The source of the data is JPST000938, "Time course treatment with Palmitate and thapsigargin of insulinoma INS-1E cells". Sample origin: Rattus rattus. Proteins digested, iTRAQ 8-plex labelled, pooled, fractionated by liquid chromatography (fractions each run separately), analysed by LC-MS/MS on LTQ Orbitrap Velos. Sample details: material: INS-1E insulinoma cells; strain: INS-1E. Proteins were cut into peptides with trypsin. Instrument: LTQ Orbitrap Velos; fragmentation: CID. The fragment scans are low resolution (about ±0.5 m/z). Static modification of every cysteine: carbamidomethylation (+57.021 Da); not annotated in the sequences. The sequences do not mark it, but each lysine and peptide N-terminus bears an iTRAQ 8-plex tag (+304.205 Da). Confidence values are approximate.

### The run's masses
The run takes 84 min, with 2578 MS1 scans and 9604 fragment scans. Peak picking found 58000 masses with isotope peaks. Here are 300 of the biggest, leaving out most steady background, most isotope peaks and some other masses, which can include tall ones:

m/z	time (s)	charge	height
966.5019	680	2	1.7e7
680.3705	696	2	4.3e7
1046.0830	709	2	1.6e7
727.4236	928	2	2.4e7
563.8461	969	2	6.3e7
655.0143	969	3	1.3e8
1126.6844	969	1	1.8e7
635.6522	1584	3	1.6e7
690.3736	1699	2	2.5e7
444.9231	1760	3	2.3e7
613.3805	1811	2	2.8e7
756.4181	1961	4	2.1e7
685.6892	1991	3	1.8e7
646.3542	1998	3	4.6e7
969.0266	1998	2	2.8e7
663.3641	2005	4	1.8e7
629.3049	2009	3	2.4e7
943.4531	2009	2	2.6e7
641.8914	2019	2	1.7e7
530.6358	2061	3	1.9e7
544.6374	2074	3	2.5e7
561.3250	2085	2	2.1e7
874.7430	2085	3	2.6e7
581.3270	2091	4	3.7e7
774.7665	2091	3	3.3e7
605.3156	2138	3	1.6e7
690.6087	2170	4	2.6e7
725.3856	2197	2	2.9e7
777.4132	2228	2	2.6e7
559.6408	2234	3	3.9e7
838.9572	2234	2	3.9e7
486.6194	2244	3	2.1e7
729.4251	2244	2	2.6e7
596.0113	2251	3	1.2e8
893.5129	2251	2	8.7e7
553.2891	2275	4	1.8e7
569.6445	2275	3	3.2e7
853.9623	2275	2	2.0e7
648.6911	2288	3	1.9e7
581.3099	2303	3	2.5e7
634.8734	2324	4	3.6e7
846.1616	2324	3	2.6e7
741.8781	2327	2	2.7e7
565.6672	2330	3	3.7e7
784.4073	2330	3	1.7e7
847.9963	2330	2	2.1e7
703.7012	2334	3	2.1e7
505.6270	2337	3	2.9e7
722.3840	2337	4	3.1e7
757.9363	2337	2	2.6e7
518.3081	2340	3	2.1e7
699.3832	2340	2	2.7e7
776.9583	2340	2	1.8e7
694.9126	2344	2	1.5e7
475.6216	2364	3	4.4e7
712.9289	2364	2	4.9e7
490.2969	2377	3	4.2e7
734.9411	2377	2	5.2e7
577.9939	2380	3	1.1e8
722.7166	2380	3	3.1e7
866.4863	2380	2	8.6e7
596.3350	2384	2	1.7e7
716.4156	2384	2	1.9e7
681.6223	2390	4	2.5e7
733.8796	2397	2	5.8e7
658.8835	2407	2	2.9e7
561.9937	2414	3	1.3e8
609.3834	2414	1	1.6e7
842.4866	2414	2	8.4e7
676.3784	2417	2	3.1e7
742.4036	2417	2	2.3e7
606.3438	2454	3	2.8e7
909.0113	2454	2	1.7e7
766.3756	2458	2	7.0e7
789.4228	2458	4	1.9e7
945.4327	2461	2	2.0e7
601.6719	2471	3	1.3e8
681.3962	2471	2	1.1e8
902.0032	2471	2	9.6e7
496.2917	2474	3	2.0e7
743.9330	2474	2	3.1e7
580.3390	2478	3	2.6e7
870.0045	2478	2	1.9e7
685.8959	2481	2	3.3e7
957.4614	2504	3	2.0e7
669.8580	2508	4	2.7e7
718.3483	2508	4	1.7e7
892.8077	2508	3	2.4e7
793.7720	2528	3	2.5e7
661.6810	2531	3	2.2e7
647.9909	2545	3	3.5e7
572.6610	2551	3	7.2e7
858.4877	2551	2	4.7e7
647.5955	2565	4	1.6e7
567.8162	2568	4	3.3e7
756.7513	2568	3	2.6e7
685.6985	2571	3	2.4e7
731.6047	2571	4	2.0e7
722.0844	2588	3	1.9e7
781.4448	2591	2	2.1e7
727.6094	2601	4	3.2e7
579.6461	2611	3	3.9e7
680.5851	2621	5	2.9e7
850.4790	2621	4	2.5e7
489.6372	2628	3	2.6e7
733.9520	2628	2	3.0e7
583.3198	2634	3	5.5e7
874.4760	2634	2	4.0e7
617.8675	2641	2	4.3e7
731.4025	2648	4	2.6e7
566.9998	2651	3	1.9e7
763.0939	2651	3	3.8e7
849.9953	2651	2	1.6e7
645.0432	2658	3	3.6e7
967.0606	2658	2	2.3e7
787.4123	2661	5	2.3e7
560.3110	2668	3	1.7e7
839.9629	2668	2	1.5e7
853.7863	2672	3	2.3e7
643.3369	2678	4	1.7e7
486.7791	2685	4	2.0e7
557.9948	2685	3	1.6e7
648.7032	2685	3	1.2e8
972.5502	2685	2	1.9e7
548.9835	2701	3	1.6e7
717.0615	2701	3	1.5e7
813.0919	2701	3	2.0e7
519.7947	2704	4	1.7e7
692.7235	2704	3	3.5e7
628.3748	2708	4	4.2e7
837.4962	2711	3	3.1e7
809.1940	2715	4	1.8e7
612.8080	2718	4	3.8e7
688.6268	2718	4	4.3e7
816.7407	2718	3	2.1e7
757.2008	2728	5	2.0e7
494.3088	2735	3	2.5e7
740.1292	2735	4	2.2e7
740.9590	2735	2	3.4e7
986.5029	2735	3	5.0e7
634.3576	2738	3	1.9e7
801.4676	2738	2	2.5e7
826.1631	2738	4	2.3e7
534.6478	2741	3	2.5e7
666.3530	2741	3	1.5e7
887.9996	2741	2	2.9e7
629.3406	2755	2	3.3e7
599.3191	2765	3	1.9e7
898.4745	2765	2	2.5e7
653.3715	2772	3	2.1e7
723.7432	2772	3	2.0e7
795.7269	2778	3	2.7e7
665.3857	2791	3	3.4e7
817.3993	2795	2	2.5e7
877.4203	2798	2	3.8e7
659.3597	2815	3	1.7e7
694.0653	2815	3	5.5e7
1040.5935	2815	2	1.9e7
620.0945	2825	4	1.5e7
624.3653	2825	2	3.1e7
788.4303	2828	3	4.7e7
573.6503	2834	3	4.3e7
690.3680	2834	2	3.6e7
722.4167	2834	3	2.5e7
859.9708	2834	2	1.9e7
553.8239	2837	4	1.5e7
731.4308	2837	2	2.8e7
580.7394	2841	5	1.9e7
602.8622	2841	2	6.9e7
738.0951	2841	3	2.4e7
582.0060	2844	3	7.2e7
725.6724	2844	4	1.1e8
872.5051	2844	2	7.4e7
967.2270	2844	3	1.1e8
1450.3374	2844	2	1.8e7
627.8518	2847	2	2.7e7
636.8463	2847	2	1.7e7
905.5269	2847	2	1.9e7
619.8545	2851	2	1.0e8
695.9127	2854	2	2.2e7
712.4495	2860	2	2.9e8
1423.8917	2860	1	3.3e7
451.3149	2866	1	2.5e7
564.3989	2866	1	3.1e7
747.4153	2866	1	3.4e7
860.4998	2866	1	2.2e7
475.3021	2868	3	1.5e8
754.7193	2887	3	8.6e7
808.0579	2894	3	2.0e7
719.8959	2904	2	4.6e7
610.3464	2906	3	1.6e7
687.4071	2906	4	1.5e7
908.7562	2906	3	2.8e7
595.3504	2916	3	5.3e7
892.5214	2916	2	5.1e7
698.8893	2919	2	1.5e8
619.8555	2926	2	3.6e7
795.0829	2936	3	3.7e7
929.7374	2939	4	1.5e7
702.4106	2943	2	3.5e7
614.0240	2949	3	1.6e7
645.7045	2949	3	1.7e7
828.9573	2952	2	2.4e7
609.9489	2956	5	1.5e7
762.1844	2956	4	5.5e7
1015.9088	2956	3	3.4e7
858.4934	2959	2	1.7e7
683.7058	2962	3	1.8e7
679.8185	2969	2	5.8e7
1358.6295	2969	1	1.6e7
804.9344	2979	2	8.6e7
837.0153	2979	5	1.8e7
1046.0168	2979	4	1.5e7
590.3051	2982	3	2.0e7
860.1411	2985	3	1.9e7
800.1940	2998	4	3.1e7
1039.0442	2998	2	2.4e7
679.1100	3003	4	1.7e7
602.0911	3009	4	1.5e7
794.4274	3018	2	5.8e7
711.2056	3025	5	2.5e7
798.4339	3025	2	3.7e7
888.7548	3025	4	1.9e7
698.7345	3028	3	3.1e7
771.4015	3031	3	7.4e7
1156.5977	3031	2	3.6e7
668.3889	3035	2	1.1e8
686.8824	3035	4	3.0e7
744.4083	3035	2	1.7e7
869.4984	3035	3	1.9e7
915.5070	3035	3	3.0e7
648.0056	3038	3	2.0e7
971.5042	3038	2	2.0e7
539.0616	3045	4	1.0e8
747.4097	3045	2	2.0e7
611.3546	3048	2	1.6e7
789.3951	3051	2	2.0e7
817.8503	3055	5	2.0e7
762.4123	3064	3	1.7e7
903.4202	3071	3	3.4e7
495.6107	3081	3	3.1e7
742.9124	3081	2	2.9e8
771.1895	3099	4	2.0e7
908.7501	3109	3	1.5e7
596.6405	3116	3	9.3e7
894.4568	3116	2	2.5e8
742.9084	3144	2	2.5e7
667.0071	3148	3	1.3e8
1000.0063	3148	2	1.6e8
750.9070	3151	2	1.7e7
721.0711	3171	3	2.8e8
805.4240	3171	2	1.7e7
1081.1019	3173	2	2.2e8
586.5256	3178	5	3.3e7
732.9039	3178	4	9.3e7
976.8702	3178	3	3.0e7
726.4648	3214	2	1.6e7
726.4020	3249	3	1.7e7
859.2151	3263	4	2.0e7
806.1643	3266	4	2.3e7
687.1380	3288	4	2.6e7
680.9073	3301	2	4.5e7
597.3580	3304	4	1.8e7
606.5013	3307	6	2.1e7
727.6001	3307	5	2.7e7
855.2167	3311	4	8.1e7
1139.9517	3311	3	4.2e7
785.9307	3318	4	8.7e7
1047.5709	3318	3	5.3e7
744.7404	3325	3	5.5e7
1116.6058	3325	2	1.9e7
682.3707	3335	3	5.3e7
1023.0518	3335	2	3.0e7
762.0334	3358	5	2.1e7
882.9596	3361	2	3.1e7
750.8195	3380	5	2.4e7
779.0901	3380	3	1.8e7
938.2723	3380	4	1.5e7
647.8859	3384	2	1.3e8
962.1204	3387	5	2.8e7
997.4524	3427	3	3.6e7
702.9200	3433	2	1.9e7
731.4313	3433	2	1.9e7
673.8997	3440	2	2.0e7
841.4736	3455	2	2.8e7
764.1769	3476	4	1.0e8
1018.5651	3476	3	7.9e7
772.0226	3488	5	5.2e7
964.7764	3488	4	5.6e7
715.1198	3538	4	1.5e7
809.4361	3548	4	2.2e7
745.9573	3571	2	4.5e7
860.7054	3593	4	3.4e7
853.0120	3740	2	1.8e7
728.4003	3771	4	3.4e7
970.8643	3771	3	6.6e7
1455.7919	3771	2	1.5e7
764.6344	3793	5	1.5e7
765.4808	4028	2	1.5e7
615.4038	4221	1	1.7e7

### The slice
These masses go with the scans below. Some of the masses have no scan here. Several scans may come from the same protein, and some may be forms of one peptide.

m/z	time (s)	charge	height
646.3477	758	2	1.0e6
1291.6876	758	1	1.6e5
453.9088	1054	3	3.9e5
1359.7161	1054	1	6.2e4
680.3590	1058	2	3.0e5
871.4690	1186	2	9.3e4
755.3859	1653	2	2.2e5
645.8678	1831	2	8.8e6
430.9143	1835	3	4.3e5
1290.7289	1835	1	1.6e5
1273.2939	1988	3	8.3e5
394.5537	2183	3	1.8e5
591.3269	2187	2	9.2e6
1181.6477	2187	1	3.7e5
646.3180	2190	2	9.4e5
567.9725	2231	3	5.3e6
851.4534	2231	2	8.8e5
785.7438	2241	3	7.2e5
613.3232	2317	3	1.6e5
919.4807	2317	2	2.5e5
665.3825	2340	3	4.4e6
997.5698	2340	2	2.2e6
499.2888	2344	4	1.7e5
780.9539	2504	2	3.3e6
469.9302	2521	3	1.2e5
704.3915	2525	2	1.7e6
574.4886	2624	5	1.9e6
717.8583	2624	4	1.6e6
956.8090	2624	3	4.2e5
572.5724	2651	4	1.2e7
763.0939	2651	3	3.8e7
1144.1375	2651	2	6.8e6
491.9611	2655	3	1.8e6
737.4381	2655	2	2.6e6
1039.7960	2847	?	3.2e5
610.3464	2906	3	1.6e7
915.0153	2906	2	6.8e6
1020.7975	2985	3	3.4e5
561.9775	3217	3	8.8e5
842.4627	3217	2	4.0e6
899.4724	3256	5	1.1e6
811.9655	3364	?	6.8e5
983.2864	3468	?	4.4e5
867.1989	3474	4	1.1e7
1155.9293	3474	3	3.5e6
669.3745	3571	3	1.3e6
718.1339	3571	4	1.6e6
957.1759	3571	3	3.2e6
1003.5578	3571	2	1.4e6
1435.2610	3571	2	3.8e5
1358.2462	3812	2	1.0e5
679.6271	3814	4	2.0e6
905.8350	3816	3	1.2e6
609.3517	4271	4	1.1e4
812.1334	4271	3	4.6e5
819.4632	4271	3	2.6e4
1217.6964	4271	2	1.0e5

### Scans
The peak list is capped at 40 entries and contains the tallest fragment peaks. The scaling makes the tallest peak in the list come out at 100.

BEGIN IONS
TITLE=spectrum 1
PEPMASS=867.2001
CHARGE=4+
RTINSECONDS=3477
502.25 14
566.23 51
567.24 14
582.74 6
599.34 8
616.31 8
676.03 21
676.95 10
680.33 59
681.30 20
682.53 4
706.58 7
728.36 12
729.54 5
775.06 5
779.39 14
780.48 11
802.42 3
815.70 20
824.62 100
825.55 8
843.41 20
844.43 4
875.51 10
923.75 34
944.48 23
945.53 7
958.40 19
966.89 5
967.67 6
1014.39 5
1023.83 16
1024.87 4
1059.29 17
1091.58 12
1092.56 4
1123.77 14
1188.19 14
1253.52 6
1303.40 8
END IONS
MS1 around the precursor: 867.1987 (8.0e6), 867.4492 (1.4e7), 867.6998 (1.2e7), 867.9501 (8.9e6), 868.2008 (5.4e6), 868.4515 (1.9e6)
Possible identities: {"EKNAIGEPTVPSTLAEEFTYNPFM[+15.9949]R": "99%"}
From: Hydroxyacylglutathione hydrolase, mitochondrial (Hagh, O35952, Rattus norvegicus)
Peak assignments:
y4	566.23
y4 13C	567.24
b7(2+)	676.03
y5	680.33
y5 13C	681.30
b9(2+)	775.06
b10(2+)	824.62
y6	843.41
y6 13C	844.43
y7	944.48
y7 13C	945.53
b14(2+)	1023.83
b15(2+)	1059.29
y8	1091.58
y8 13C	1092.56
b16(2+)	1123.77
b17(2+)	1188.19
b19-H2O(2+)	1303.40

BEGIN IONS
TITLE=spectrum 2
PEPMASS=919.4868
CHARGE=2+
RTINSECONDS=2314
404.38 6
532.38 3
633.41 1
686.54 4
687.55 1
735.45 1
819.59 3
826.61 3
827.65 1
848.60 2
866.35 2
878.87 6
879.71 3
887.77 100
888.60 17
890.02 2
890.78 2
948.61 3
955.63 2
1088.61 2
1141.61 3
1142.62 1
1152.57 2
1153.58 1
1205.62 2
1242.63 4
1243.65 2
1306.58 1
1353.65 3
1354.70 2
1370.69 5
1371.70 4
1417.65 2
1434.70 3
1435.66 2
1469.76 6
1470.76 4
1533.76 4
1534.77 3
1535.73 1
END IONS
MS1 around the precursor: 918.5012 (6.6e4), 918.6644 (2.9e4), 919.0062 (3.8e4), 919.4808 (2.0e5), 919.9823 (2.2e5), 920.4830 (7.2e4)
Possible identities: {"VQTGEEGM[+15.9949]PLSTIR": "90%"}
From: cyclin-dependent kinase (Cdk6, A6K295, Rattus norvegicus)
Peak assignments:
b1	404.38
b2	532.38
y6	686.54
y6 13C	687.55
b5	819.59
b6	948.61
y13	1434.70
y13 13C	1435.66
b12-NH3	1533.76
b12-NH3 13C	1534.77

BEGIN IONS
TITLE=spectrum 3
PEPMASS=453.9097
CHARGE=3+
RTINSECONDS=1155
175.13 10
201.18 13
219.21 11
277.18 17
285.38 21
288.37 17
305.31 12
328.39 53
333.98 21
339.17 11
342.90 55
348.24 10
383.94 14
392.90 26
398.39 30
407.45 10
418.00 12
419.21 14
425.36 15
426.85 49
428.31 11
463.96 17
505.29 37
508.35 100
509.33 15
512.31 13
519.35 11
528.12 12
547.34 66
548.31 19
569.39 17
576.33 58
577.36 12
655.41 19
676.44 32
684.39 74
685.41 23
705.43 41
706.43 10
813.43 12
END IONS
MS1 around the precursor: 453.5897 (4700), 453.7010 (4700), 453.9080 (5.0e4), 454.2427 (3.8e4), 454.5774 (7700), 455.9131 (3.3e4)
Possible identities: {"ELEN[+0.9840]GSHIR": "99%"}
From: DNA replication licensing factor MCM3 (Mcm3, D3ZFP4, Rattus norvegicus)
Peak assignments:
y1	175.13
y5(2+)	285.38
y2	288.37
y6(2+)	342.90
y7(2+)	407.45
y3	425.36
y8(2+)	463.96
y4	512.31
a2	519.35
b2	547.34
b2 13C	548.31
y5	569.39
b3	676.44
y6	684.39
y6 13C	685.41
y7	813.43

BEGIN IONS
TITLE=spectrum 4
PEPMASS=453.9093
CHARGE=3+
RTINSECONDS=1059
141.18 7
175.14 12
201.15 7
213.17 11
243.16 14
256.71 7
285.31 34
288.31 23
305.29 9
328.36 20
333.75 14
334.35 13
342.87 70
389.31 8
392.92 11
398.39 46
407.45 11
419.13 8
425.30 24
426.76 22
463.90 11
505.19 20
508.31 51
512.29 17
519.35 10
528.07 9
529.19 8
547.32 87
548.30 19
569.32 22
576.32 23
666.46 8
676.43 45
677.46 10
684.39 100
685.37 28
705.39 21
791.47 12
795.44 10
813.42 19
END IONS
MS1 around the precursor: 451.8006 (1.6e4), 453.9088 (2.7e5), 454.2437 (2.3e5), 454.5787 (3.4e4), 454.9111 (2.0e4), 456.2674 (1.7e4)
The same precursor as scan 3, but 2 min earlier. Shared peaks include that scan's y4, y5, y5(2+), y6, y6(2+), y7, y7(2+) and y8(2+).
Possible identities: {"ELEN[+0.9840]GSHIR": "99%"}
From: DNA replication licensing factor MCM3 (Mcm3, D3ZFP4, Rattus norvegicus)
Peak assignments:
y1	175.14
y3(2+)	213.17
y4(2+)	256.71
y5(2+)	285.31
y2	288.31
y6-H2O(2+)	333.75
y6(2+)	342.87
y7-H2O(2+)	398.39
y7(2+)	407.45
y3	425.30
y8(2+)	463.90
y4	512.29
a2	519.35
b2	547.32
b2 13C	548.30
y5	569.32
b3	676.43
b3 13C	677.46
y6	684.39
y6 13C	685.37
b4	791.47
y7-H2O	795.44
y7	813.42

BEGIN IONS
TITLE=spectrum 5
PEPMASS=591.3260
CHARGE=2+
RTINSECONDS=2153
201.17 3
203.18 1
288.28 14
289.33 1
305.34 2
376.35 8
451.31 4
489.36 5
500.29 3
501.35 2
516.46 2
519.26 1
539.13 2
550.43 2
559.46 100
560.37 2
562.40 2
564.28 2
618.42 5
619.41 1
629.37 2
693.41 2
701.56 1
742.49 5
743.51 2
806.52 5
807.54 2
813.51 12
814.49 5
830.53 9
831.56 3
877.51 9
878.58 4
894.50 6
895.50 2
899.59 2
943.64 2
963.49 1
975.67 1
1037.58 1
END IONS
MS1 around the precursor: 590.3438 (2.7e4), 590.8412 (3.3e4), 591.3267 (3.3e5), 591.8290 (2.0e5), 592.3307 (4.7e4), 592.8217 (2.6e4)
Possible identities: {"AIEM[+15.9949]ELR": "90%"}
From: Dynactin subunit 1 (Dctn1, P28023, Rattus norvegicus)
Peak assignments:
y2	288.28
b1	376.35
b2	489.36
y4	564.28
b3	618.42
b3 13C	619.41
y5	693.41
y6	806.52
y6 13C	807.54
b5-NH3	877.51
b5-NH3 13C	878.58
b5	894.50
b5 13C	895.50

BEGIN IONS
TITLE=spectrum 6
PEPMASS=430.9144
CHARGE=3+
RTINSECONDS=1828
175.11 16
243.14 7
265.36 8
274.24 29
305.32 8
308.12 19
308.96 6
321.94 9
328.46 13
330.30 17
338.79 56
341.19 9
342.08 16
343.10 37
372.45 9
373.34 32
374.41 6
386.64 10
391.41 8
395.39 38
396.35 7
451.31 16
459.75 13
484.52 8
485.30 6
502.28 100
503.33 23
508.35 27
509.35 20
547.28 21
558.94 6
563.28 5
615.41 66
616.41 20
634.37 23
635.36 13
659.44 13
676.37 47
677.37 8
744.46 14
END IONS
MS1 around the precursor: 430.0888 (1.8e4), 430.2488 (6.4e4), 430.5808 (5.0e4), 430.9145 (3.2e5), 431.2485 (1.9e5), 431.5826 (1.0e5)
Possible identities: {"NQELEVVR": "99%"}
From: Dynactin subunit 1 (Dctn1, P28023, Rattus norvegicus)
Peak assignments:
y1	175.11
y2	274.24
y5(2+)	308.12
b3(2+)	338.79
y3	373.34
y3 13C	374.41
b4(2+)	395.39
b5(2+)	459.75
y4	502.28
y4 13C	503.33
b2	547.28
b7(2+)	558.94
y5	615.41
y5 13C	616.41
b3-NH3	659.44
b3	676.37
b3 13C	677.37
y6	744.46

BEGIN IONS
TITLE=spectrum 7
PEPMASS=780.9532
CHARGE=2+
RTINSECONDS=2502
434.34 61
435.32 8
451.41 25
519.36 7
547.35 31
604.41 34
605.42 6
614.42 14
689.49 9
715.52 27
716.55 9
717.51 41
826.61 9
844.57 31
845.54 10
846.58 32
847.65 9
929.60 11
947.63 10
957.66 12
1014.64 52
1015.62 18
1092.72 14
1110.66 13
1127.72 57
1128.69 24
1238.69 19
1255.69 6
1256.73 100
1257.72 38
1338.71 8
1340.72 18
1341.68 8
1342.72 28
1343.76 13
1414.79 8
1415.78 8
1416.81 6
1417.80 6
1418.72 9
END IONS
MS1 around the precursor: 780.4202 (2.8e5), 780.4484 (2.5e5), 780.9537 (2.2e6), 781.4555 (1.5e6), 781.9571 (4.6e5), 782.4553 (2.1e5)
Possible identities: {"ELGLETYK": "80%", "ELGIETYK": "20%"}
The I/L forms fit the peaks equally well.
From: Amine oxidase [flavin-containing] B (Maob, P19643, Rattus norvegicus) (or a close relative)
Peak assignments, taking the likeliest candidate:
b1	434.34
b1 13C	435.32
y1	451.41
a2	519.36
b2	547.35
b3	604.41
b3 13C	605.42
y2	614.42
a4	689.49
y3	715.52
y3 13C	716.55
b4	717.51
y4-H2O	826.61
y4	844.57
y4 13C	845.54
b5	846.58
b5 13C	847.65
b6-H2O	929.60
b6	947.63
y5	957.66
y6	1014.64
y6 13C	1015.62
b7-H2O	1092.72
b7	1110.66
y7	1127.72
y7 13C	1128.69

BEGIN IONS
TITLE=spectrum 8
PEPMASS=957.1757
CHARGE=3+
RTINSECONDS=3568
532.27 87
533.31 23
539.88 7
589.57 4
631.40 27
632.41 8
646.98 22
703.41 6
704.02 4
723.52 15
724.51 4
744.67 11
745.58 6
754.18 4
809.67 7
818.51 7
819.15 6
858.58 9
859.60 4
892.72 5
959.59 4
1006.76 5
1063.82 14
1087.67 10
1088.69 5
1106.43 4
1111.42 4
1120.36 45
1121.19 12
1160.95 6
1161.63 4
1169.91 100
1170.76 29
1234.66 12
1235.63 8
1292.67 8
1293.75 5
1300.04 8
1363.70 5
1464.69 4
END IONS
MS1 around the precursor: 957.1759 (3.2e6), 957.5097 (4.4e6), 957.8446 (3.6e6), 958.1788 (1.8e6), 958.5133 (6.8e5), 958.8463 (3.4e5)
Possible identities: {"RFDGALNVDLTEFQTNLVPYPR": "99%"}
From: Tubulin alpha-1A chain (Tuba1a, P68370, Rattus norvegicus) (or a close relative)
Peak assignments:
y4	532.27
y4 13C	533.31
b7(2+)	539.88
b8(2+)	589.57
y5	631.40
y5 13C	632.41
b9(2+)	646.98
b10(2+)	703.41
b3	723.52
b3 13C	724.51
y6	744.67
y6 13C	745.58
b11(2+)	754.18
b12-H2O(2+)	809.67
b12(2+)	818.51
y7	858.58
y7 13C	859.60
y8	959.59
b15(2+)	1006.76
b16(2+)	1063.82
y9	1087.67
y9 13C	1088.69
b17(2+)	1120.36
b18(2+)	1169.91
y10	1234.66
y10 13C	1235.63
b9	1292.67
b9 13C	1293.75
b20(2+)	1300.04
y11	1363.70
y12	1464.69

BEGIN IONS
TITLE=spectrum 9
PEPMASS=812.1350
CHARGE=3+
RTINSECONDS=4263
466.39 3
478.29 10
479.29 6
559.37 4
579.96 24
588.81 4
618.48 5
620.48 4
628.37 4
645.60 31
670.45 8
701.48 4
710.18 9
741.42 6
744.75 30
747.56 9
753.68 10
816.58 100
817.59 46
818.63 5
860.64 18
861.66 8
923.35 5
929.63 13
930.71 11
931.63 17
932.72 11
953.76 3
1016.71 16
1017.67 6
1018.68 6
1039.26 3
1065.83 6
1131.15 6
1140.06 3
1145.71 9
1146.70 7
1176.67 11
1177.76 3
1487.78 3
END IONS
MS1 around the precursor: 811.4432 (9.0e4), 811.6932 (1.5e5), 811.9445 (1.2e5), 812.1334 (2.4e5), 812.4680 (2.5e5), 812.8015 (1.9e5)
Possible identities: {"SIIEIASTGIESLPVNFALR": "99%"}
From: Tripartite motif-containing protein 59 (Trim59, B5DF13, Rattus norvegicus)
Peak assignments:
b6(2+)	466.39
b3	618.48
y5	620.48
b10(2+)	645.60
b11(2+)	710.18
b12-H2O(2+)	744.75
b4	747.56
b12(2+)	753.68
y7	816.58
y7 13C	817.59
b5	860.64
b5 13C	861.66
y8	929.63
b6	931.63
b6 13C	932.72
y9	1016.71
y9 13C	1017.67
b7	1018.68
y10	1145.71
y10 13C	1146.70
b9	1176.67
b9 13C	1177.76

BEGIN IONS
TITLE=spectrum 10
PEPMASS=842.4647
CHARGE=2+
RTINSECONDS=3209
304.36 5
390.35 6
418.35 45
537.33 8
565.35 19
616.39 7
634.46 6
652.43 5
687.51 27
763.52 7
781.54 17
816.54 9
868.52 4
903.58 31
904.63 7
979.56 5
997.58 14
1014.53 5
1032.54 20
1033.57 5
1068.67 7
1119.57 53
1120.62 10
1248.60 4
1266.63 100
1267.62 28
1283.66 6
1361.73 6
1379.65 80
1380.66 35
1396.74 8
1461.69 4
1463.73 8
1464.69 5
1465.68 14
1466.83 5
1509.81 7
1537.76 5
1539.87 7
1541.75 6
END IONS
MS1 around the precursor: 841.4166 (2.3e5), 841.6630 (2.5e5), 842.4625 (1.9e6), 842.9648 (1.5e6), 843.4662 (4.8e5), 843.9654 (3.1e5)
Possible identities: {"LFSESEASQILR": "99%"}
From: Ribosomal protein S6 kinase (Rps6ka4, D3ZSB7, Rattus norvegicus)
Peak assignments:
a1	390.35
b1	418.35
a2	537.33
b2	565.35
y5	616.39
b3-H2O	634.46
b3	652.43
y6	687.51
b4-H2O	763.52
b4	781.54
y7	816.54
b5	868.52
y8	903.58
y8 13C	904.63
b6-H2O	979.56
b6	997.58
y9-H2O	1014.53
y9	1032.54
y9 13C	1033.57
b7	1068.67
y10	1119.57
y10 13C	1120.62
y11-H2O	1248.60
y11	1266.63
y11 13C	1267.62
b9	1283.66
b10-NH3	1379.65
b10-NH3 13C	1380.66
b10	1396.74
b11	1509.81

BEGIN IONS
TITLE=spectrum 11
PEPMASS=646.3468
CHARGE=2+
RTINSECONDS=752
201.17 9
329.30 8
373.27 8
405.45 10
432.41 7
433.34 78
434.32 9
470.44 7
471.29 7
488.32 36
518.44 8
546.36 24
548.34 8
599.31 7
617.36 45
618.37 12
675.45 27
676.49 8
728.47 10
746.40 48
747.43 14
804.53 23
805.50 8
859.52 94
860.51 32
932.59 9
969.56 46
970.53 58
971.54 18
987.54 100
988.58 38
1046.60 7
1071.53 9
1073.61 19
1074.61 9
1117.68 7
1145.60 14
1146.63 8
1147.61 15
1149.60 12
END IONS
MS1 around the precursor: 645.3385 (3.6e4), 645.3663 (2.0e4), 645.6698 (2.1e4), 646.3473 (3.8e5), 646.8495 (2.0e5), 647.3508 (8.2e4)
Possible identities: {"QLEEQNAR": "99%"}
From: Dynactin subunit 1 (Dctn1, P28023, Rattus norvegicus)
Peak assignments:
a1	405.45
b1	433.34
b1 13C	434.32
y4-H2O	470.44
y4	488.32
a2	518.44
b2	546.36
y5-H2O	599.31
y5	617.36
y5 13C	618.37
b3	675.45
b3 13C	676.49
y6-H2O	728.47
y6	746.40
y6 13C	747.43
b4	804.53
b4 13C	805.50
y7	859.52
y7 13C	860.51
b5	932.59
b6	1046.60
b7	1117.68

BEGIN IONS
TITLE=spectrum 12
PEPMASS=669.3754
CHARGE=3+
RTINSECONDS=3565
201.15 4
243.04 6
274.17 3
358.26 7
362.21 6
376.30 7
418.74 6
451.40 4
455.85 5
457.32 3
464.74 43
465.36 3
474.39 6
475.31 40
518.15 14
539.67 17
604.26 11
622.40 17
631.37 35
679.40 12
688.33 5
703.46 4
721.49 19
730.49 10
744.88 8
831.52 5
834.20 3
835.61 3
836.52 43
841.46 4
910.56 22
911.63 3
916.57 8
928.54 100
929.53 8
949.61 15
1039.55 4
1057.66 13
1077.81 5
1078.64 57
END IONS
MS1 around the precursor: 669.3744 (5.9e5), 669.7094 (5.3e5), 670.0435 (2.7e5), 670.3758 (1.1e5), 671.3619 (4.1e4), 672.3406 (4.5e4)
Possible identities: {"AVFVDLEPTVIDEVR": "99%"}
From: Tubulin alpha-1A chain (Tuba1a, P68370, Rattus norvegicus) (or a close relative)
Peak assignments:
y2	274.17
b1	376.30
y8-H2O(2+)	455.85
b2-H2O	457.32
y8(2+)	464.74
b2	475.31
y4	518.15
b7(2+)	539.67
b3-H2O	604.26
b3	622.40
y5	631.37
b10-H2O(2+)	679.40
b10(2+)	688.33
b4-H2O	703.46
b4	721.49
y6	730.49
b11(2+)	744.88
y7	831.52
b5	836.52
y8-H2O	910.56
y8-H2O 13C	911.63
b14(2+)	916.57
y8	928.54
y8 13C	929.53
b6	949.61
y9-H2O	1039.55
y9	1057.66
b7	1078.64

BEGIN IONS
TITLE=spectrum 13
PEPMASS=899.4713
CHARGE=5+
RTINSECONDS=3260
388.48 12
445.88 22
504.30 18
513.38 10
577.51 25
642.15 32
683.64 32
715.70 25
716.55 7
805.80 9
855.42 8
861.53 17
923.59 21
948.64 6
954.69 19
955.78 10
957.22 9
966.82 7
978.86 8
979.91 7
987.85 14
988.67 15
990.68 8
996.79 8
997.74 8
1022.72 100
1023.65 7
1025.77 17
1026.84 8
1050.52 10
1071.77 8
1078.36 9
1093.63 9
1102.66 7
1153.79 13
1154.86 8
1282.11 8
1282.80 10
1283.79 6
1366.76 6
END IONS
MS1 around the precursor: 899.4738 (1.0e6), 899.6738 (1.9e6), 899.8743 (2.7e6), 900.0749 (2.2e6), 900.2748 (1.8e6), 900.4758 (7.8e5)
Possible identities: {"IRGPLLAQEM[+15.9949]PTVSVLEYALPQRPPQGPEDDRDLSER": "90%"}
From: Protein PAT1 homolog 1 (Patl1, B5DF93, Rattus norvegicus)
Peak assignments:
y6(2+)	388.48
y7(2+)	445.88
y4	504.30
b7(2+)	513.38
b8(2+)	577.51
b9(2+)	642.15
b10(2+)	715.70
b6	954.69
b6 13C	955.78
b15(2+)	957.22
y17(2+)	996.79
b7	1025.77
b7 13C	1026.84
b17(2+)	1078.36
b8	1153.79
b8 13C	1154.86
y22-H2O(2+)	1282.11
b9	1282.80
b9 13C	1283.79

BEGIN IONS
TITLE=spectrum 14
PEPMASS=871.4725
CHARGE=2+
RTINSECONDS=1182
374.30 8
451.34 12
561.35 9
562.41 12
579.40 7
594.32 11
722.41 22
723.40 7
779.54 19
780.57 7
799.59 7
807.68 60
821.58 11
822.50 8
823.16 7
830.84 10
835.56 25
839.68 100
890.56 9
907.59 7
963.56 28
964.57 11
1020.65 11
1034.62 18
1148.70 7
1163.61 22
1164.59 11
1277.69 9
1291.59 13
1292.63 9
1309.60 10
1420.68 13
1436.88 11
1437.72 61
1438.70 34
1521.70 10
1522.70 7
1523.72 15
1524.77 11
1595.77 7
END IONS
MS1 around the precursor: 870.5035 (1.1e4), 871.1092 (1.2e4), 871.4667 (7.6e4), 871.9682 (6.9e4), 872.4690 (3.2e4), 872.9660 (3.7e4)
Possible identities: {"CEQLQAEQK": "99%"}
From: Tax1-binding protein 1 homolog (Tax1bp1, Q66HA4, Rattus norvegicus)
Peak assignments:
y1	451.34
y2-H2O	561.35
y2-NH3	562.41
y2	579.40
b2	594.32
b3	722.41
b3 13C	723.40
y4	779.54
y4 13C	780.57
b4	835.56
y5-NH3	890.56
y5	907.59
b5	963.56
b5 13C	964.57
y6	1020.65
b6	1034.62
y7	1148.70
b7	1163.61
b7 13C	1164.59
y8	1277.69
b8	1291.59
b8 13C	1292.63

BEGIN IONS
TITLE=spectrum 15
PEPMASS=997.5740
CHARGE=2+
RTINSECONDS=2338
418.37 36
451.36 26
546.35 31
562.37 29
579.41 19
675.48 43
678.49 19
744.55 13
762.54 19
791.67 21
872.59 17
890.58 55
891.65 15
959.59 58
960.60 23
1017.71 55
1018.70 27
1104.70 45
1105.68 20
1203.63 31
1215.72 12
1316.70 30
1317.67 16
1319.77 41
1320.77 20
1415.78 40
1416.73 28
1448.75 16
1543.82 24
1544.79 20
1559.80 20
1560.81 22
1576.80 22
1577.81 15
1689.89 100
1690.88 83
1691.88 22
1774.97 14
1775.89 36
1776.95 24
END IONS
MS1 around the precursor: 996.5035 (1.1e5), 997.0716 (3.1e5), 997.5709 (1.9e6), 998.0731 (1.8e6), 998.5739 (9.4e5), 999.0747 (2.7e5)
Possible identities: {"LQESQSPELVQK": "99%"}
From: Protein OS-9 (Os9, Q5RKH6, Rattus norvegicus)
Peak assignments:
b1	418.37
y1	451.36
b2	546.35
y2-NH3	562.37
y2	579.41
b3	675.48
y3	678.49
b4-H2O	744.55
b4	762.54
y4	791.67
b5-H2O	872.59
b5	890.58
b5 13C	891.65
b6-H2O	959.59
b6-H2O 13C	960.60
y6	1017.71
y6 13C	1018.70
y7	1104.70
y7 13C	1105.68
b8	1203.63
y8-NH3	1215.72
b9	1316.70
b9 13C	1317.67
y9	1319.77
y9 13C	1320.77
b10	1415.78
b10 13C	1416.73
y10	1448.75
b11	1543.82
b11 13C	1544.79
y11-NH3	1559.80
y11-NH3 13C	1560.81
y11	1576.80
y11 13C	1577.81

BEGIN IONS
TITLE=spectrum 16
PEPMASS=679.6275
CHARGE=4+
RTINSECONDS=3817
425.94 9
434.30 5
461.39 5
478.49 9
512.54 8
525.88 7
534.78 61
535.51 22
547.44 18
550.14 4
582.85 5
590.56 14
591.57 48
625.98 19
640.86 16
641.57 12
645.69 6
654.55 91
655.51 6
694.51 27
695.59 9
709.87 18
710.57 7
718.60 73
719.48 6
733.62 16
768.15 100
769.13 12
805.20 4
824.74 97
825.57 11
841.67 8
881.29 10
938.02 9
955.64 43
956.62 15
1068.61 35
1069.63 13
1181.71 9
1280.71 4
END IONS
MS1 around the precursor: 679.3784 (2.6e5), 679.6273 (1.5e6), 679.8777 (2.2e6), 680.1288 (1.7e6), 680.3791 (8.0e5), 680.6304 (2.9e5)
Possible identities: {"EIFFNILVQGAEEANKER": "99%"}
From: Protein OS-9 (Os9, Q5RKH6, Rattus norvegicus)
Peak assignments:
y4(2+)	425.94
b1	434.30
y5(2+)	461.39
b5(2+)	478.49
y11(3+)	512.54
y6(2+)	525.88
b2	547.44
y12(3+)	550.14
y7(2+)	590.56
b7(2+)	591.57
y8(2+) or y14(3+)	625.98
y9(2+)	654.55
b3	694.51
b3 13C	695.59
y10(2+)	718.60
b10(2+)	733.62
y11(2+)	768.15
y12(2+)	824.74
b4	841.67
y13(2+)	881.29
y14(2+)	938.02
b5	955.64
b5 13C	956.62
b6	1068.61
b6 13C	1069.63
b7	1181.71
b8	1280.71

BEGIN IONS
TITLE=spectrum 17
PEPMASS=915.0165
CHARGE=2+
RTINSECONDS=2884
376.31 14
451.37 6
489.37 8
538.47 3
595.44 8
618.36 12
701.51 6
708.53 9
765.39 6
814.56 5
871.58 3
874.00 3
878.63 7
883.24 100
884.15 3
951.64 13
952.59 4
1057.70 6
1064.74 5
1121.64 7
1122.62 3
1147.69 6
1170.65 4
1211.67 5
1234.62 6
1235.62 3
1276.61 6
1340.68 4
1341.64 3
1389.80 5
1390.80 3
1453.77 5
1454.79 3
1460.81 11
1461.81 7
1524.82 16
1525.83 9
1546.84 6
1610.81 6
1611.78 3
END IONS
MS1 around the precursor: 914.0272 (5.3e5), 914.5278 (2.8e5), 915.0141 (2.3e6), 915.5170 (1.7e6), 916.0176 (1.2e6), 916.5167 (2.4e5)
Possible identities: {"AIEM[+15.9949]LGGELGSK": "99%"}
From: Fumarate hydratase, mitochondrial (Fh, P14408, Rattus norvegicus)
Peak assignments:
b1	376.31
y1	451.37
b2	489.37
y2	538.47
y3	595.44
b3	618.36
y4	708.53
b4	765.39
b5	878.63
y7	951.64
y7 13C	952.59
y8	1064.74
b8	1121.64
b8 13C	1122.62
y9	1211.67
b9	1234.62
b9 13C	1235.62
y10	1340.68
y10 13C	1341.64
y11	1453.77
y11 13C	1454.79

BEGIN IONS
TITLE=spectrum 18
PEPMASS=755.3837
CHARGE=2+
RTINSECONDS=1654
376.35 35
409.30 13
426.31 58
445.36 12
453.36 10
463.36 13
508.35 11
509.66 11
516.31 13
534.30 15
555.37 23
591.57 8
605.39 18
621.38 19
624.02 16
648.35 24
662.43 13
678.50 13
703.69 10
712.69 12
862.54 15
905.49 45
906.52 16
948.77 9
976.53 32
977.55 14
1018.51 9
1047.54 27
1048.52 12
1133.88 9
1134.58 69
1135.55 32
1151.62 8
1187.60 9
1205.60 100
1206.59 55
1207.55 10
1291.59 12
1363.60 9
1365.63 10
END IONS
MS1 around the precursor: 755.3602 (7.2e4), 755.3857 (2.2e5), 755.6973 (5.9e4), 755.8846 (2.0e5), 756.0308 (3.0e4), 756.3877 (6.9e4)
Possible identities: {"ASAAGAECELAR": "99%"}
From: Unk zinc finger (Unk, D3ZV40, Rattus norvegicus)
Peak assignments:
b1	376.35
b2-H2O	445.36
y8(2+)	453.36
b2	463.36
b3-H2O	516.31
b3	534.30
b4	605.39
y5	648.35
b5	662.43
b7	862.54
y8	905.49
y8 13C	906.52
y9	976.53
y9 13C	977.55
y10	1047.54
y10 13C	1048.52
y11	1134.58
y11 13C	1135.55
b9	1151.62

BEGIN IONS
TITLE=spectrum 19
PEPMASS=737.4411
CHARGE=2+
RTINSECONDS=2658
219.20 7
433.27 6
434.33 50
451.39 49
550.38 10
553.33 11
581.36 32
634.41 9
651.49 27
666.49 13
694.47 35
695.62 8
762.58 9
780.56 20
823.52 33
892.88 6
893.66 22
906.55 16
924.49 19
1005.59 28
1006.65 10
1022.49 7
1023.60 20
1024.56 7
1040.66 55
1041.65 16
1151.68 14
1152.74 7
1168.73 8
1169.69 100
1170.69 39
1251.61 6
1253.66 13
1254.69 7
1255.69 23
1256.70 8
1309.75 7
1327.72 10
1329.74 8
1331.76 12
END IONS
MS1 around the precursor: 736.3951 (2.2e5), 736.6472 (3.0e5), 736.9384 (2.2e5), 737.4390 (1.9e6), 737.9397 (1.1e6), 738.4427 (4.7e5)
Possible identities: {"EFLETVK": "99%"}
From: Core histone macro-H2A (Macroh2a2, B1WC28, Rattus norvegicus)
Peak assignments:
y1-H2O	433.27
b1	434.33
y1	451.39
y2	550.38
a2	553.33
b2	581.36
y3-NH3	634.41
y3	651.49
a3	666.49
b3	694.47
b3 13C	695.62
y4-H2O	762.58
y4	780.56
b4	823.52
y5	893.66
b5-H2O	906.55
b5	924.49
b6-H2O	1005.59
b6-H2O 13C	1006.65
b6	1023.60
b6 13C	1024.56
y6	1040.66
y6 13C	1041.65

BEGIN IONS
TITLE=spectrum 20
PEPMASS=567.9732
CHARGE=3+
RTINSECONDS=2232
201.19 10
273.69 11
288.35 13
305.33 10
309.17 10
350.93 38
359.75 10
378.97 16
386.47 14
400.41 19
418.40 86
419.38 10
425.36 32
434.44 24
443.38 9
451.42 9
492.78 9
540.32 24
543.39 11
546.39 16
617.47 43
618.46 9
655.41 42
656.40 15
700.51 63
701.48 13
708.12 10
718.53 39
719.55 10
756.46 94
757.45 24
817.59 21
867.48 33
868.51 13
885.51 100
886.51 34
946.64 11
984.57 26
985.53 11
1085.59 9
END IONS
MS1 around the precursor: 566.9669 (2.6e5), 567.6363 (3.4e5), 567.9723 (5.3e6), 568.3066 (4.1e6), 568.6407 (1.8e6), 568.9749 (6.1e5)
Possible identities: {"LQATVETDDHIR": "99%"}
From: Lipopolysaccharide-responsive and beige-like anchor protein (Lrba, A0A0G2JYR4, Rattus norvegicus)
Peak assignments:
y2	288.35
y6(2+)	378.97
y10(3+)	386.47
b1	418.40
b1 13C	419.38
y3	425.36
y7-H2O(2+)	434.44
y7(2+)	443.38
y8(2+)	492.78
y4	540.32
y9(2+)	543.39
b2	546.39
b3	617.47
b3 13C	618.46
y5	655.41
y5 13C	656.40
b4-H2O	700.51
b10(2+)	708.12
b4	718.53
b4 13C	719.55
y6	756.46
y6 13C	757.45
b5	817.59
y7	885.51
y7 13C	886.51
b6	946.64
y8	984.57
y8 13C	985.53
y9	1085.59

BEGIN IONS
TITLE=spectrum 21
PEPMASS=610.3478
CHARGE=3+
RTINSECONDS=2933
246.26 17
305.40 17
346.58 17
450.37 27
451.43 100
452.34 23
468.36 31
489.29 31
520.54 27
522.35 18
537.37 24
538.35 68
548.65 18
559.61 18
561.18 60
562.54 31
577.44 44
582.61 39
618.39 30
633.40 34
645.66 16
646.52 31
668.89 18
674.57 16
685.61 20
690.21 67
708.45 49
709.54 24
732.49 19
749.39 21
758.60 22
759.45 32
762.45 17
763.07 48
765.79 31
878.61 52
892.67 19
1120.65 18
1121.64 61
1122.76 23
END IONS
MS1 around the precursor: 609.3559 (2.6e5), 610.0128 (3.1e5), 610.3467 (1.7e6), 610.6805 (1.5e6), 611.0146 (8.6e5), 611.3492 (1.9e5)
The same neutral mass as scan 17, in a different charge state. Shared peaks include that scan's b2, b3, b5, b8, y1, y2 and y4.
Possible identities: {"AIEM[+15.9949]LGGELGSK": "99%"}
From: Fumarate hydratase, mitochondrial (Fh, P14408, Rattus norvegicus)
Peak assignments:
y1	451.43
y1 13C	452.34
b6(2+)	468.36
b2	489.29
y2	538.35
b8(2+)	561.18
b3	618.39
b10(2+)	646.52
b11(2+)	690.21
y4	708.45
y4 13C	709.54
b5	878.61
b8	1121.64
b8 13C	1122.76

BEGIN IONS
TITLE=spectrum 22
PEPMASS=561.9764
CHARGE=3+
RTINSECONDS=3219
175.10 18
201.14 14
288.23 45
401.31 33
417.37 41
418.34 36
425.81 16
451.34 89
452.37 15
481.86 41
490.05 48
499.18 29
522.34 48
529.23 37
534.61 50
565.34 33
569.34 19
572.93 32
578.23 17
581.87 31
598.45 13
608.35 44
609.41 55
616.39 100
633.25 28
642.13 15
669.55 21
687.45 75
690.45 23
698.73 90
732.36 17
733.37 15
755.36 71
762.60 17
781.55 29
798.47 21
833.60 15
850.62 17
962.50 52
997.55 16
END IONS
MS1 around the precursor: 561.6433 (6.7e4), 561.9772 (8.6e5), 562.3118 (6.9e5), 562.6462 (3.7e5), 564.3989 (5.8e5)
Same neutral mass as scan 10, in a different charge state and at about the same time. The peaks in common include that scan's b2, b4, b6, y5 and y6.
Possible identities: {"LFSESEASQILR": "99%"}
From: Ribosomal protein S6 kinase (Rps6ka4, D3ZSB7, Rattus norvegicus)
Peak assignments:
y1	175.10
y3(2+)	201.14
y2	288.23
y3	401.31
b6(2+)	499.18
y4	529.23
b7(2+)	534.61
b2	565.34
b8-H2O(2+)	569.34
b8(2+)	578.23
y5-H2O	598.45
y5	616.39
y6	687.45
b10(2+)	698.73
b11(2+)	755.36
b4	781.55
y7-H2O	798.47
b6	997.55

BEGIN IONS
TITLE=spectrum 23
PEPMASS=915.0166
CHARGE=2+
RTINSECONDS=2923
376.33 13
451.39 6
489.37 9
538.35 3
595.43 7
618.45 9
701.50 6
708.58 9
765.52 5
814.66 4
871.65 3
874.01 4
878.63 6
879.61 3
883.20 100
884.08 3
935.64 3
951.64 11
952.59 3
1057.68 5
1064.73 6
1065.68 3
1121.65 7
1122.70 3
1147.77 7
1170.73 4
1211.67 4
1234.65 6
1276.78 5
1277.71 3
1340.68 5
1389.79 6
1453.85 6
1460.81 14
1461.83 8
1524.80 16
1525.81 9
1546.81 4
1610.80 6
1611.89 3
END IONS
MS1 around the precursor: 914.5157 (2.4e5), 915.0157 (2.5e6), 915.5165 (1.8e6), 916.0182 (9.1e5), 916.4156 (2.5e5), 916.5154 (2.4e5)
Same precursor as scan 17. Recurring here: scan 17's y2, y3, y4, y7, y8, y9, y10 and y11.
Possible identities: {"AIEM[+15.9949]LGGELGSK": "99%"}
From: Fumarate hydratase, mitochondrial (Fh, P14408, Rattus norvegicus)
Peak assignments:
b1	376.33
y1	451.39
b2	489.37
y2	538.35
y3	595.43
b3	618.45
y4	708.58
b4	765.52
b5	878.63
b5 13C	879.61
b6	935.64
y7	951.64
y7 13C	952.59
y8	1064.73
y8 13C	1065.68
b8	1121.65
b8 13C	1122.70
y9	1211.67
b9	1234.65
y10	1340.68
y11	1453.85

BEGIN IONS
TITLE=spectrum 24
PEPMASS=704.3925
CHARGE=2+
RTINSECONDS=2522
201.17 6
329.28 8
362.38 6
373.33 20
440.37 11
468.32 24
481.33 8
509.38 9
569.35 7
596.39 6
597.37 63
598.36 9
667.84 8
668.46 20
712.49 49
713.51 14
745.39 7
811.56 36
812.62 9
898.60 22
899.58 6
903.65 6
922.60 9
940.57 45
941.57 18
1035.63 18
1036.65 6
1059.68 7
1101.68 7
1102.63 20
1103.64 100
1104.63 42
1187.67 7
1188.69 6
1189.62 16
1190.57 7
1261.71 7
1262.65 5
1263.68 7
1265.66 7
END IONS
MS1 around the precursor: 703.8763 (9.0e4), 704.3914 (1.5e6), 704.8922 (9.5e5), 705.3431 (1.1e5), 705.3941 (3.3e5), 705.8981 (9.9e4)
Possible identities: {"YEVPLETPR": "99%"}
From: Lysosomal alpha-glucosidase (Gaa, Q6P7A9, Rattus norvegicus)
Peak assignments:
y3	373.33
a1	440.37
b1	468.32
a2	569.35
b2	597.37
a3	668.46
y6	712.49
y6 13C	713.51
y7	811.56
y7 13C	812.62
y8-H2O	922.60
y8	940.57
y8 13C	941.57
b6	1035.63
b6 13C	1036.65

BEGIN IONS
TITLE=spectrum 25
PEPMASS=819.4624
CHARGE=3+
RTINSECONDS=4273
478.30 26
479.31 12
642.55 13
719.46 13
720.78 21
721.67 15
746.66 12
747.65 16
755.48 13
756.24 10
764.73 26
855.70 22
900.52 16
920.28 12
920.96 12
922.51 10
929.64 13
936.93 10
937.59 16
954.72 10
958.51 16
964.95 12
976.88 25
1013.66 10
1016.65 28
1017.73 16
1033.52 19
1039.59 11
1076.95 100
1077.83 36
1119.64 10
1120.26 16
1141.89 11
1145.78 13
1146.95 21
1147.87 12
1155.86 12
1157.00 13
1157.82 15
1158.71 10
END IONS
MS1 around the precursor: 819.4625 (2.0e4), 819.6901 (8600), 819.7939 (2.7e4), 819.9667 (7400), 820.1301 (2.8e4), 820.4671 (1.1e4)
Possible identities: unknown

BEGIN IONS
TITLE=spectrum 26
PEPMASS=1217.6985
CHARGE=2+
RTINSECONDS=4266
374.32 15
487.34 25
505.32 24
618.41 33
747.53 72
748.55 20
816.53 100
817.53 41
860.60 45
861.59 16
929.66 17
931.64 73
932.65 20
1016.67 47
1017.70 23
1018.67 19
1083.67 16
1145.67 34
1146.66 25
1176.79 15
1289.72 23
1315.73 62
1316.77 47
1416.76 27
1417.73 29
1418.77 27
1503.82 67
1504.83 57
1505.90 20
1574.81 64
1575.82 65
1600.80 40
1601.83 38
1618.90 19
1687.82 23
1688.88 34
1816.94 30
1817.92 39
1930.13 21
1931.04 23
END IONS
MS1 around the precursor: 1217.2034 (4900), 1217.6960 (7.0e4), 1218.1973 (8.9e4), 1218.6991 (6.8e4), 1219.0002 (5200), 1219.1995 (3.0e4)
Same neutral mass as scan 9, at another charge and at about the same time. The peaks in common include that scan's b4, b5, b6, b9, y7, y8, y9 and y10.
Possible identities: {"SIIEIASTGIESLPVNFALR": "99%"}
From: Tripartite motif-containing protein 59 (Trim59, B5DF13, Rattus norvegicus)
Peak assignments:
b2-H2O	487.34
b2	505.32
b3	618.41
b4	747.53
b4 13C	748.55
y7	816.53
y7 13C	817.53
b5	860.60
b5 13C	861.59
y8	929.66
b6	931.64
b6 13C	932.65
y9	1016.67
y9 13C	1017.70
y10	1145.67
y10 13C	1146.66
b9	1176.79
b10	1289.72
y12	1315.73
y12 13C	1316.77
y13	1416.76
y13 13C	1417.73
y14	1503.82
y14 13C	1504.83
y15	1574.81
y15 13C	1575.82
b13	1618.90
y16	1687.82
y17	1816.94
y17 13C	1817.92
y18	1930.13
y18 13C	1931.04

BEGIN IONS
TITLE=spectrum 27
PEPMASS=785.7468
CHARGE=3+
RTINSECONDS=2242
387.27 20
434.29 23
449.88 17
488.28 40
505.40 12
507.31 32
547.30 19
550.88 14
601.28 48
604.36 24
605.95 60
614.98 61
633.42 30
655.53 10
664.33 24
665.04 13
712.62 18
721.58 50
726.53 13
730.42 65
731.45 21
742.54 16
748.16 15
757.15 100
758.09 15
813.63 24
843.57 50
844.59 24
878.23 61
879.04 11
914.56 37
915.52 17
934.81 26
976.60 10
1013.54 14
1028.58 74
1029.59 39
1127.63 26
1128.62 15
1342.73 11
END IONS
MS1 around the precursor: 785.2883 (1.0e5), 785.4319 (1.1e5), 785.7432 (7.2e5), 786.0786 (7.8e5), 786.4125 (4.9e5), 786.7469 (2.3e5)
Possible identities: {"TVQHQDSQVNALEITPDR": "99%"}
From: Target of rapamycin complex subunit LST8 (Mlst8, Q9Z2K5, Rattus norvegicus)
Peak assignments:
y3	387.27
b5(2+)	449.88
y4	488.28
b2	505.40
b6(2+)	507.31
b7(2+)	550.88
y5	601.28
b8(2+)	614.98
b3	633.42
b9-H2O(2+)	655.53
b9(2+)	664.33
b10-H2O(2+)	712.62
b10(2+)	721.58
y6	730.42
y6 13C	731.45
a4	742.54
b11-H2O(2+)	748.16
b11(2+)	757.15
b12(2+)	813.63
y7	843.57
y7 13C	844.59
b13(2+)	878.23
y8	914.56
y8 13C	915.52
b14(2+)	934.81
b6	1013.54
y9	1028.58
y9 13C	1029.59
y10	1127.63
y10 13C	1128.62
y12	1342.73

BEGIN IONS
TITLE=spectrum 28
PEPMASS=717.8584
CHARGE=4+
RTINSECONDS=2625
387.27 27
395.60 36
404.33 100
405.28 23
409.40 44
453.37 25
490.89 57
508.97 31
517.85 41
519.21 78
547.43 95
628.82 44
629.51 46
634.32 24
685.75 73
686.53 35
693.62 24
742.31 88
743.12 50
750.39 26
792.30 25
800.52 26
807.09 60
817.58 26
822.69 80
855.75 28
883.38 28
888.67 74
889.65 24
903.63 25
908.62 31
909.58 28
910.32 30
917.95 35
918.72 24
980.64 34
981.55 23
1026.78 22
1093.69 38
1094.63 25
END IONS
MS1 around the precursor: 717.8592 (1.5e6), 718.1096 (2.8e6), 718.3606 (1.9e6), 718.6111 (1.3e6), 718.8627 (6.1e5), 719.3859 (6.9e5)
Possible identities: {"GRGLEYLYLNVHDEDRDDQTR": "99%"}
From: Cytoplasmic dynein 1 light intermediate chain 1 (Dync1li1, Q9QXU8, Rattus norvegicus)
Peak assignments:
y3-NH3	387.27
y3	404.33
y3 13C	405.28
b5(2+)	409.40
y7(2+)	453.37
b6(2+)	490.89
y8(2+)	517.85
y4	519.21
a3 or b7(2+)	547.43
b8(2+)	628.82
y5	634.32
b9(2+)	685.75
y11(2+)	693.62
b10(2+)	742.31
y12(2+)	750.39
b11(2+)	792.30
b5-NH3	800.52
y13(2+)	807.09
b5	817.58
b18(3+)	822.69
y14(2+)	888.67
b13(2+)	917.95
b6	980.64
b6 13C	981.55
y16(2+)	1026.78
b7	1093.69
b7 13C	1094.63

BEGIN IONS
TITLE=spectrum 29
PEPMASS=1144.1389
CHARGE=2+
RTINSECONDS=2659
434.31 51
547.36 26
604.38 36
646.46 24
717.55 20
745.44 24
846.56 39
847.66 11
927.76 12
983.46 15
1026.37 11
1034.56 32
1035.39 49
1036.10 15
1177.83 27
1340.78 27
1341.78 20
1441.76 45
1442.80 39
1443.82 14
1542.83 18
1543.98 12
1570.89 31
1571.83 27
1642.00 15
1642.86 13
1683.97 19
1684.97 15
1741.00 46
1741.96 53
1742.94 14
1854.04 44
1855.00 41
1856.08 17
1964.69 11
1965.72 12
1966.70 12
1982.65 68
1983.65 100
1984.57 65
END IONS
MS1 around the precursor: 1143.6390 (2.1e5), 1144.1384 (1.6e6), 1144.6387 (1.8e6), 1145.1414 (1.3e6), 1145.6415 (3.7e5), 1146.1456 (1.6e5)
Possible identities: {"ELGLETYKVNEVER": "99%"}
From: Amine oxidase [flavin-containing] B (Maob, P19643, Rattus norvegicus)
Peak assignments:
b1	434.31
b2	547.36
b3	604.38
y5	646.46
b4	717.55
y6	745.44
b5	846.56
b5 13C	847.66
y13(2+)	927.76
y7	1177.83
y8	1340.78
y8 13C	1341.78
y9	1441.76
y9 13C	1442.80
b8	1542.83
b8 13C	1543.98
y10	1570.89
y10 13C	1571.83
b9	1642.00
b9 13C	1642.86
y11	1683.97
y11 13C	1684.97
y12	1741.00
y12 13C	1741.96
y13	1854.04
y13 13C	1855.00

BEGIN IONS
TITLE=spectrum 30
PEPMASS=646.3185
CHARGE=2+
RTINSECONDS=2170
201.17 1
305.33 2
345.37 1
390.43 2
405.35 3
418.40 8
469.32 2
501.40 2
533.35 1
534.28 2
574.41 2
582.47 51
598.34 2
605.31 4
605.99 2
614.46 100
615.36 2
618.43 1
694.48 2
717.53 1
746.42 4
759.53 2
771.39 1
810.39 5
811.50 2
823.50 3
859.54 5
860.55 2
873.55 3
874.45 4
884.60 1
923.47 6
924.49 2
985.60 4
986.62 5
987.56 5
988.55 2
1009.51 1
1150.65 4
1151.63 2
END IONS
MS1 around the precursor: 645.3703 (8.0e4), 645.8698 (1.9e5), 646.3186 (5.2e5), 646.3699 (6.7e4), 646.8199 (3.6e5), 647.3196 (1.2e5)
Possible identities: {"IM[+15.9949]EEFM[+15.9949]R": "90%"}
From: Outer kinetochore KNL1 complex subunit ZWINT (Zwint, Q8VIL3, Rattus norvegicus)
Peak assignments:
a1	390.43
b1	418.40
y3	469.32
b3	694.48
b4	823.50
y6	874.45

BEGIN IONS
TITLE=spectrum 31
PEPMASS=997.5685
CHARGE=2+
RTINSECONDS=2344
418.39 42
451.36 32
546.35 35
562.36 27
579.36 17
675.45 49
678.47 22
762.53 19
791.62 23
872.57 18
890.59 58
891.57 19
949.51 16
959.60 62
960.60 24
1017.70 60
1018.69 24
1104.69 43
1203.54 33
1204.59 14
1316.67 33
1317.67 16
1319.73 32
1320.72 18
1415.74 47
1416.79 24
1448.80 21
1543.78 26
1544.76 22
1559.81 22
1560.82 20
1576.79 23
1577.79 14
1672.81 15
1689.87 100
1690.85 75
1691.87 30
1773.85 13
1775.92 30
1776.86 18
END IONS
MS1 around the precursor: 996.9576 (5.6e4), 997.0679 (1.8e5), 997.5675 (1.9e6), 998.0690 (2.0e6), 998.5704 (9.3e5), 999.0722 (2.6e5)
The same precursor as scan 15 and at about the same time. Recurring here: that scan's y2, y3, y4, y6, y7, y9, y10 and y11.
Possible identities: {"LQESQSPELVQK": "99%"}
From: Protein OS-9 (Os9, Q5RKH6, Rattus norvegicus)
Peak assignments:
b1	418.39
y1	451.36
b2	546.35
y2-NH3	562.36
y2	579.36
b3	675.45
y3	678.47
b4	762.53
y4	791.62
b5-H2O	872.57
b5	890.59
b5 13C	891.57
a6	949.51
b6-H2O	959.60
y6	1017.70
y6 13C	1018.69
y7	1104.69
b8	1203.54
b8 13C	1204.59
b9	1316.67
b9 13C	1317.67
y9	1319.73
y9 13C	1320.72
b10	1415.74
b10 13C	1416.79
y10	1448.80
b11	1543.78
b11 13C	1544.76
y11-NH3	1559.81
y11-NH3 13C	1560.82
y11	1576.79
y11 13C	1577.79

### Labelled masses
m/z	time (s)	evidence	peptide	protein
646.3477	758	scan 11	QLEEQNAR	Dctn1
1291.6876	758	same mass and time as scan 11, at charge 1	QLEEQNAR	Dctn1
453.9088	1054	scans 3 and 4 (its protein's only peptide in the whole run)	ELEN[+0.9840]GSHIR	Mcm3 (rests on one peptide)
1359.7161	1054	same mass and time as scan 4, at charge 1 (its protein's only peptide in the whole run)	ELEN[+0.9840]GSHIR	Mcm3 (rests on one peptide)
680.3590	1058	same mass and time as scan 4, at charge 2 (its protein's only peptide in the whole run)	ELEN[+0.9840]GSHIR	Mcm3 (rests on one peptide)
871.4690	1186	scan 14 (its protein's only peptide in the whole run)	CEQLQAEQK	Tax1bp1 (rests on one peptide)
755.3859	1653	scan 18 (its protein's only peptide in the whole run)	ASAAGAECELAR	Unk (rests on one peptide)
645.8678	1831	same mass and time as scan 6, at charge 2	NQELEVVR	Dctn1
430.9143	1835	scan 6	NQELEVVR	Dctn1
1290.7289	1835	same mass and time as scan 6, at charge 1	NQELEVVR	Dctn1
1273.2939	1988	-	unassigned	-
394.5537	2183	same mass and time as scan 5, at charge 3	AIEM[+15.9949]ELR	Dctn1
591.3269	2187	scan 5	AIEM[+15.9949]ELR	Dctn1
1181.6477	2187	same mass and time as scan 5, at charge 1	AIEM[+15.9949]ELR	Dctn1
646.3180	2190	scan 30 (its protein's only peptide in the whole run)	IM[+15.9949]EEFM[+15.9949]R	Zwint (rests on one peptide)
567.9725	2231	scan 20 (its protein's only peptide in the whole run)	LQATVETDDHIR	Lrba (rests on one peptide)
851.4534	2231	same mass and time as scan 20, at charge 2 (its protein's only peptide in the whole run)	LQATVETDDHIR	Lrba (rests on one peptide)
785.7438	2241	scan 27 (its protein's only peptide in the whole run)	TVQHQDSQVNALEITPDR	Mlst8 (rests on one peptide)
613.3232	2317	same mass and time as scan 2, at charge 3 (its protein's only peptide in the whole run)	VQTGEEGM[+15.9949]PLSTIR	Cdk6 (rests on one peptide)
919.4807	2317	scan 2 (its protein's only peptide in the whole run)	VQTGEEGM[+15.9949]PLSTIR	Cdk6 (rests on one peptide)
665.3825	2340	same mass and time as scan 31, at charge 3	LQESQSPELVQK	Os9
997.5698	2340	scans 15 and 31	LQESQSPELVQK	Os9
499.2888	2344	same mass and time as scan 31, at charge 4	LQESQSPELVQK	Os9
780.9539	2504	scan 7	ELGLETYK (I or L uncertain)	Maob (or a close relative)
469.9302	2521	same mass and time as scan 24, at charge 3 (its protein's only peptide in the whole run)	YEVPLETPR	Gaa (rests on one peptide)
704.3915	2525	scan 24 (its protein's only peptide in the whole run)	YEVPLETPR	Gaa (rests on one peptide)
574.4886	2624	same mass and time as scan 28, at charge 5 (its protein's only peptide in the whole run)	GRGLEYLYLNVHDEDRDDQTR	Dync1li1 (rests on one peptide)
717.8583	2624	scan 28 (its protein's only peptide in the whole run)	GRGLEYLYLNVHDEDRDDQTR	Dync1li1 (rests on one peptide)
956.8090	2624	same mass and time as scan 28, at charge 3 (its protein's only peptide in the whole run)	GRGLEYLYLNVHDEDRDDQTR	Dync1li1 (rests on one peptide)
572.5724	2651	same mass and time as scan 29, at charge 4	ELGLETYKVNEVER	Maob
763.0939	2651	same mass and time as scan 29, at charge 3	ELGLETYKVNEVER	Maob
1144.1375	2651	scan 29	ELGLETYKVNEVER	Maob
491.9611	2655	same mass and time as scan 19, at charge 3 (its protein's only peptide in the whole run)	EFLETVK	Macroh2a2 (rests on one peptide)
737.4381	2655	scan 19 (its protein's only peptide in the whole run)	EFLETVK	Macroh2a2 (rests on one peptide)
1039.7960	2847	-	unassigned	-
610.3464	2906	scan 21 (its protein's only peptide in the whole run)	AIEM[+15.9949]LGGELGSK	Fh (rests on one peptide)
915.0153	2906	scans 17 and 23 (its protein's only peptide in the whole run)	AIEM[+15.9949]LGGELGSK	Fh (rests on one peptide)
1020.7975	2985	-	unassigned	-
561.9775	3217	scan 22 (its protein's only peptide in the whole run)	LFSESEASQILR	Rps6ka4 (rests on one peptide)
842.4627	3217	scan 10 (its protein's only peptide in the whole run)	LFSESEASQILR	Rps6ka4 (rests on one peptide)
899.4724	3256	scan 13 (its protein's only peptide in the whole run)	IRGPLLAQEM[+15.9949]PTVSVLEYALPQRPPQGPEDDRDLSER	Patl1 (rests on one peptide)
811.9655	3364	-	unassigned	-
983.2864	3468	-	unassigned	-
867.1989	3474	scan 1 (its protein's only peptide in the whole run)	EKNAIGEPTVPSTLAEEFTYNPFM[+15.9949]R	Hagh (rests on one peptide)
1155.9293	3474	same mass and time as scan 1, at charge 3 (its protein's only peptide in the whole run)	EKNAIGEPTVPSTLAEEFTYNPFM[+15.9949]R	Hagh (rests on one peptide)
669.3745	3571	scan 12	AVFVDLEPTVIDEVR	Tuba1a (or a close relative)
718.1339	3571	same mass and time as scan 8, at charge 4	RFDGALNVDLTEFQTNLVPYPR	Tuba1a (or a close relative)
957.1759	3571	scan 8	RFDGALNVDLTEFQTNLVPYPR	Tuba1a (or a close relative)
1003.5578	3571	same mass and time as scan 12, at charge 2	AVFVDLEPTVIDEVR	Tuba1a (or a close relative)
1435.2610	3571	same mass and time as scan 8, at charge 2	RFDGALNVDLTEFQTNLVPYPR	Tuba1a (or a close relative)
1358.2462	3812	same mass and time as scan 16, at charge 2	EIFFNILVQGAEEANKER	Os9
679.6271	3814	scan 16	EIFFNILVQGAEEANKER	Os9
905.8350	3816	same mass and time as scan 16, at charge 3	EIFFNILVQGAEEANKER	Os9
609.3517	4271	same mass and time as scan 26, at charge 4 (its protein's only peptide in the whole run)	SIIEIASTGIESLPVNFALR	Trim59 (rests on one peptide)
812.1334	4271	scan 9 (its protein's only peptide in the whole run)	SIIEIASTGIESLPVNFALR	Trim59 (rests on one peptide)
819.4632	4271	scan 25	unassigned	-
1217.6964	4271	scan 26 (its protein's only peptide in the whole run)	SIIEIASTGIESLPVNFALR	Trim59 (rests on one peptide)

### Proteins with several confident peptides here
- Scans 5, 6 and 11: 3 peptides of Dynactin subunit 1 (Dctn1, P28023, Rattus norvegicus). These scans cover residues 361-368, 398-405 and 567-573 of its 1280 residues.
- Scans 7 and 29: 2 peptides of Amine oxidase [flavin-containing] B (Maob, P19643, Rattus norvegicus). These scans cover residues 74-87 of its 520 residues. 1 of the peptides could also come from a close relative.
- Scans 8 and 12: 2 peptides of Tubulin alpha-1A chain (Tuba1a, P68370, Rattus norvegicus). These scans cover residues 65-79 and 243-264 of its 451 residues. Each could also come from a close relative.
- Scans 15, 16 and 31: 2 peptides of Protein OS-9 (Os9, Q5RKH6, Rattus norvegicus). These scans cover residues 503-514 and 619-636 of its 666 residues.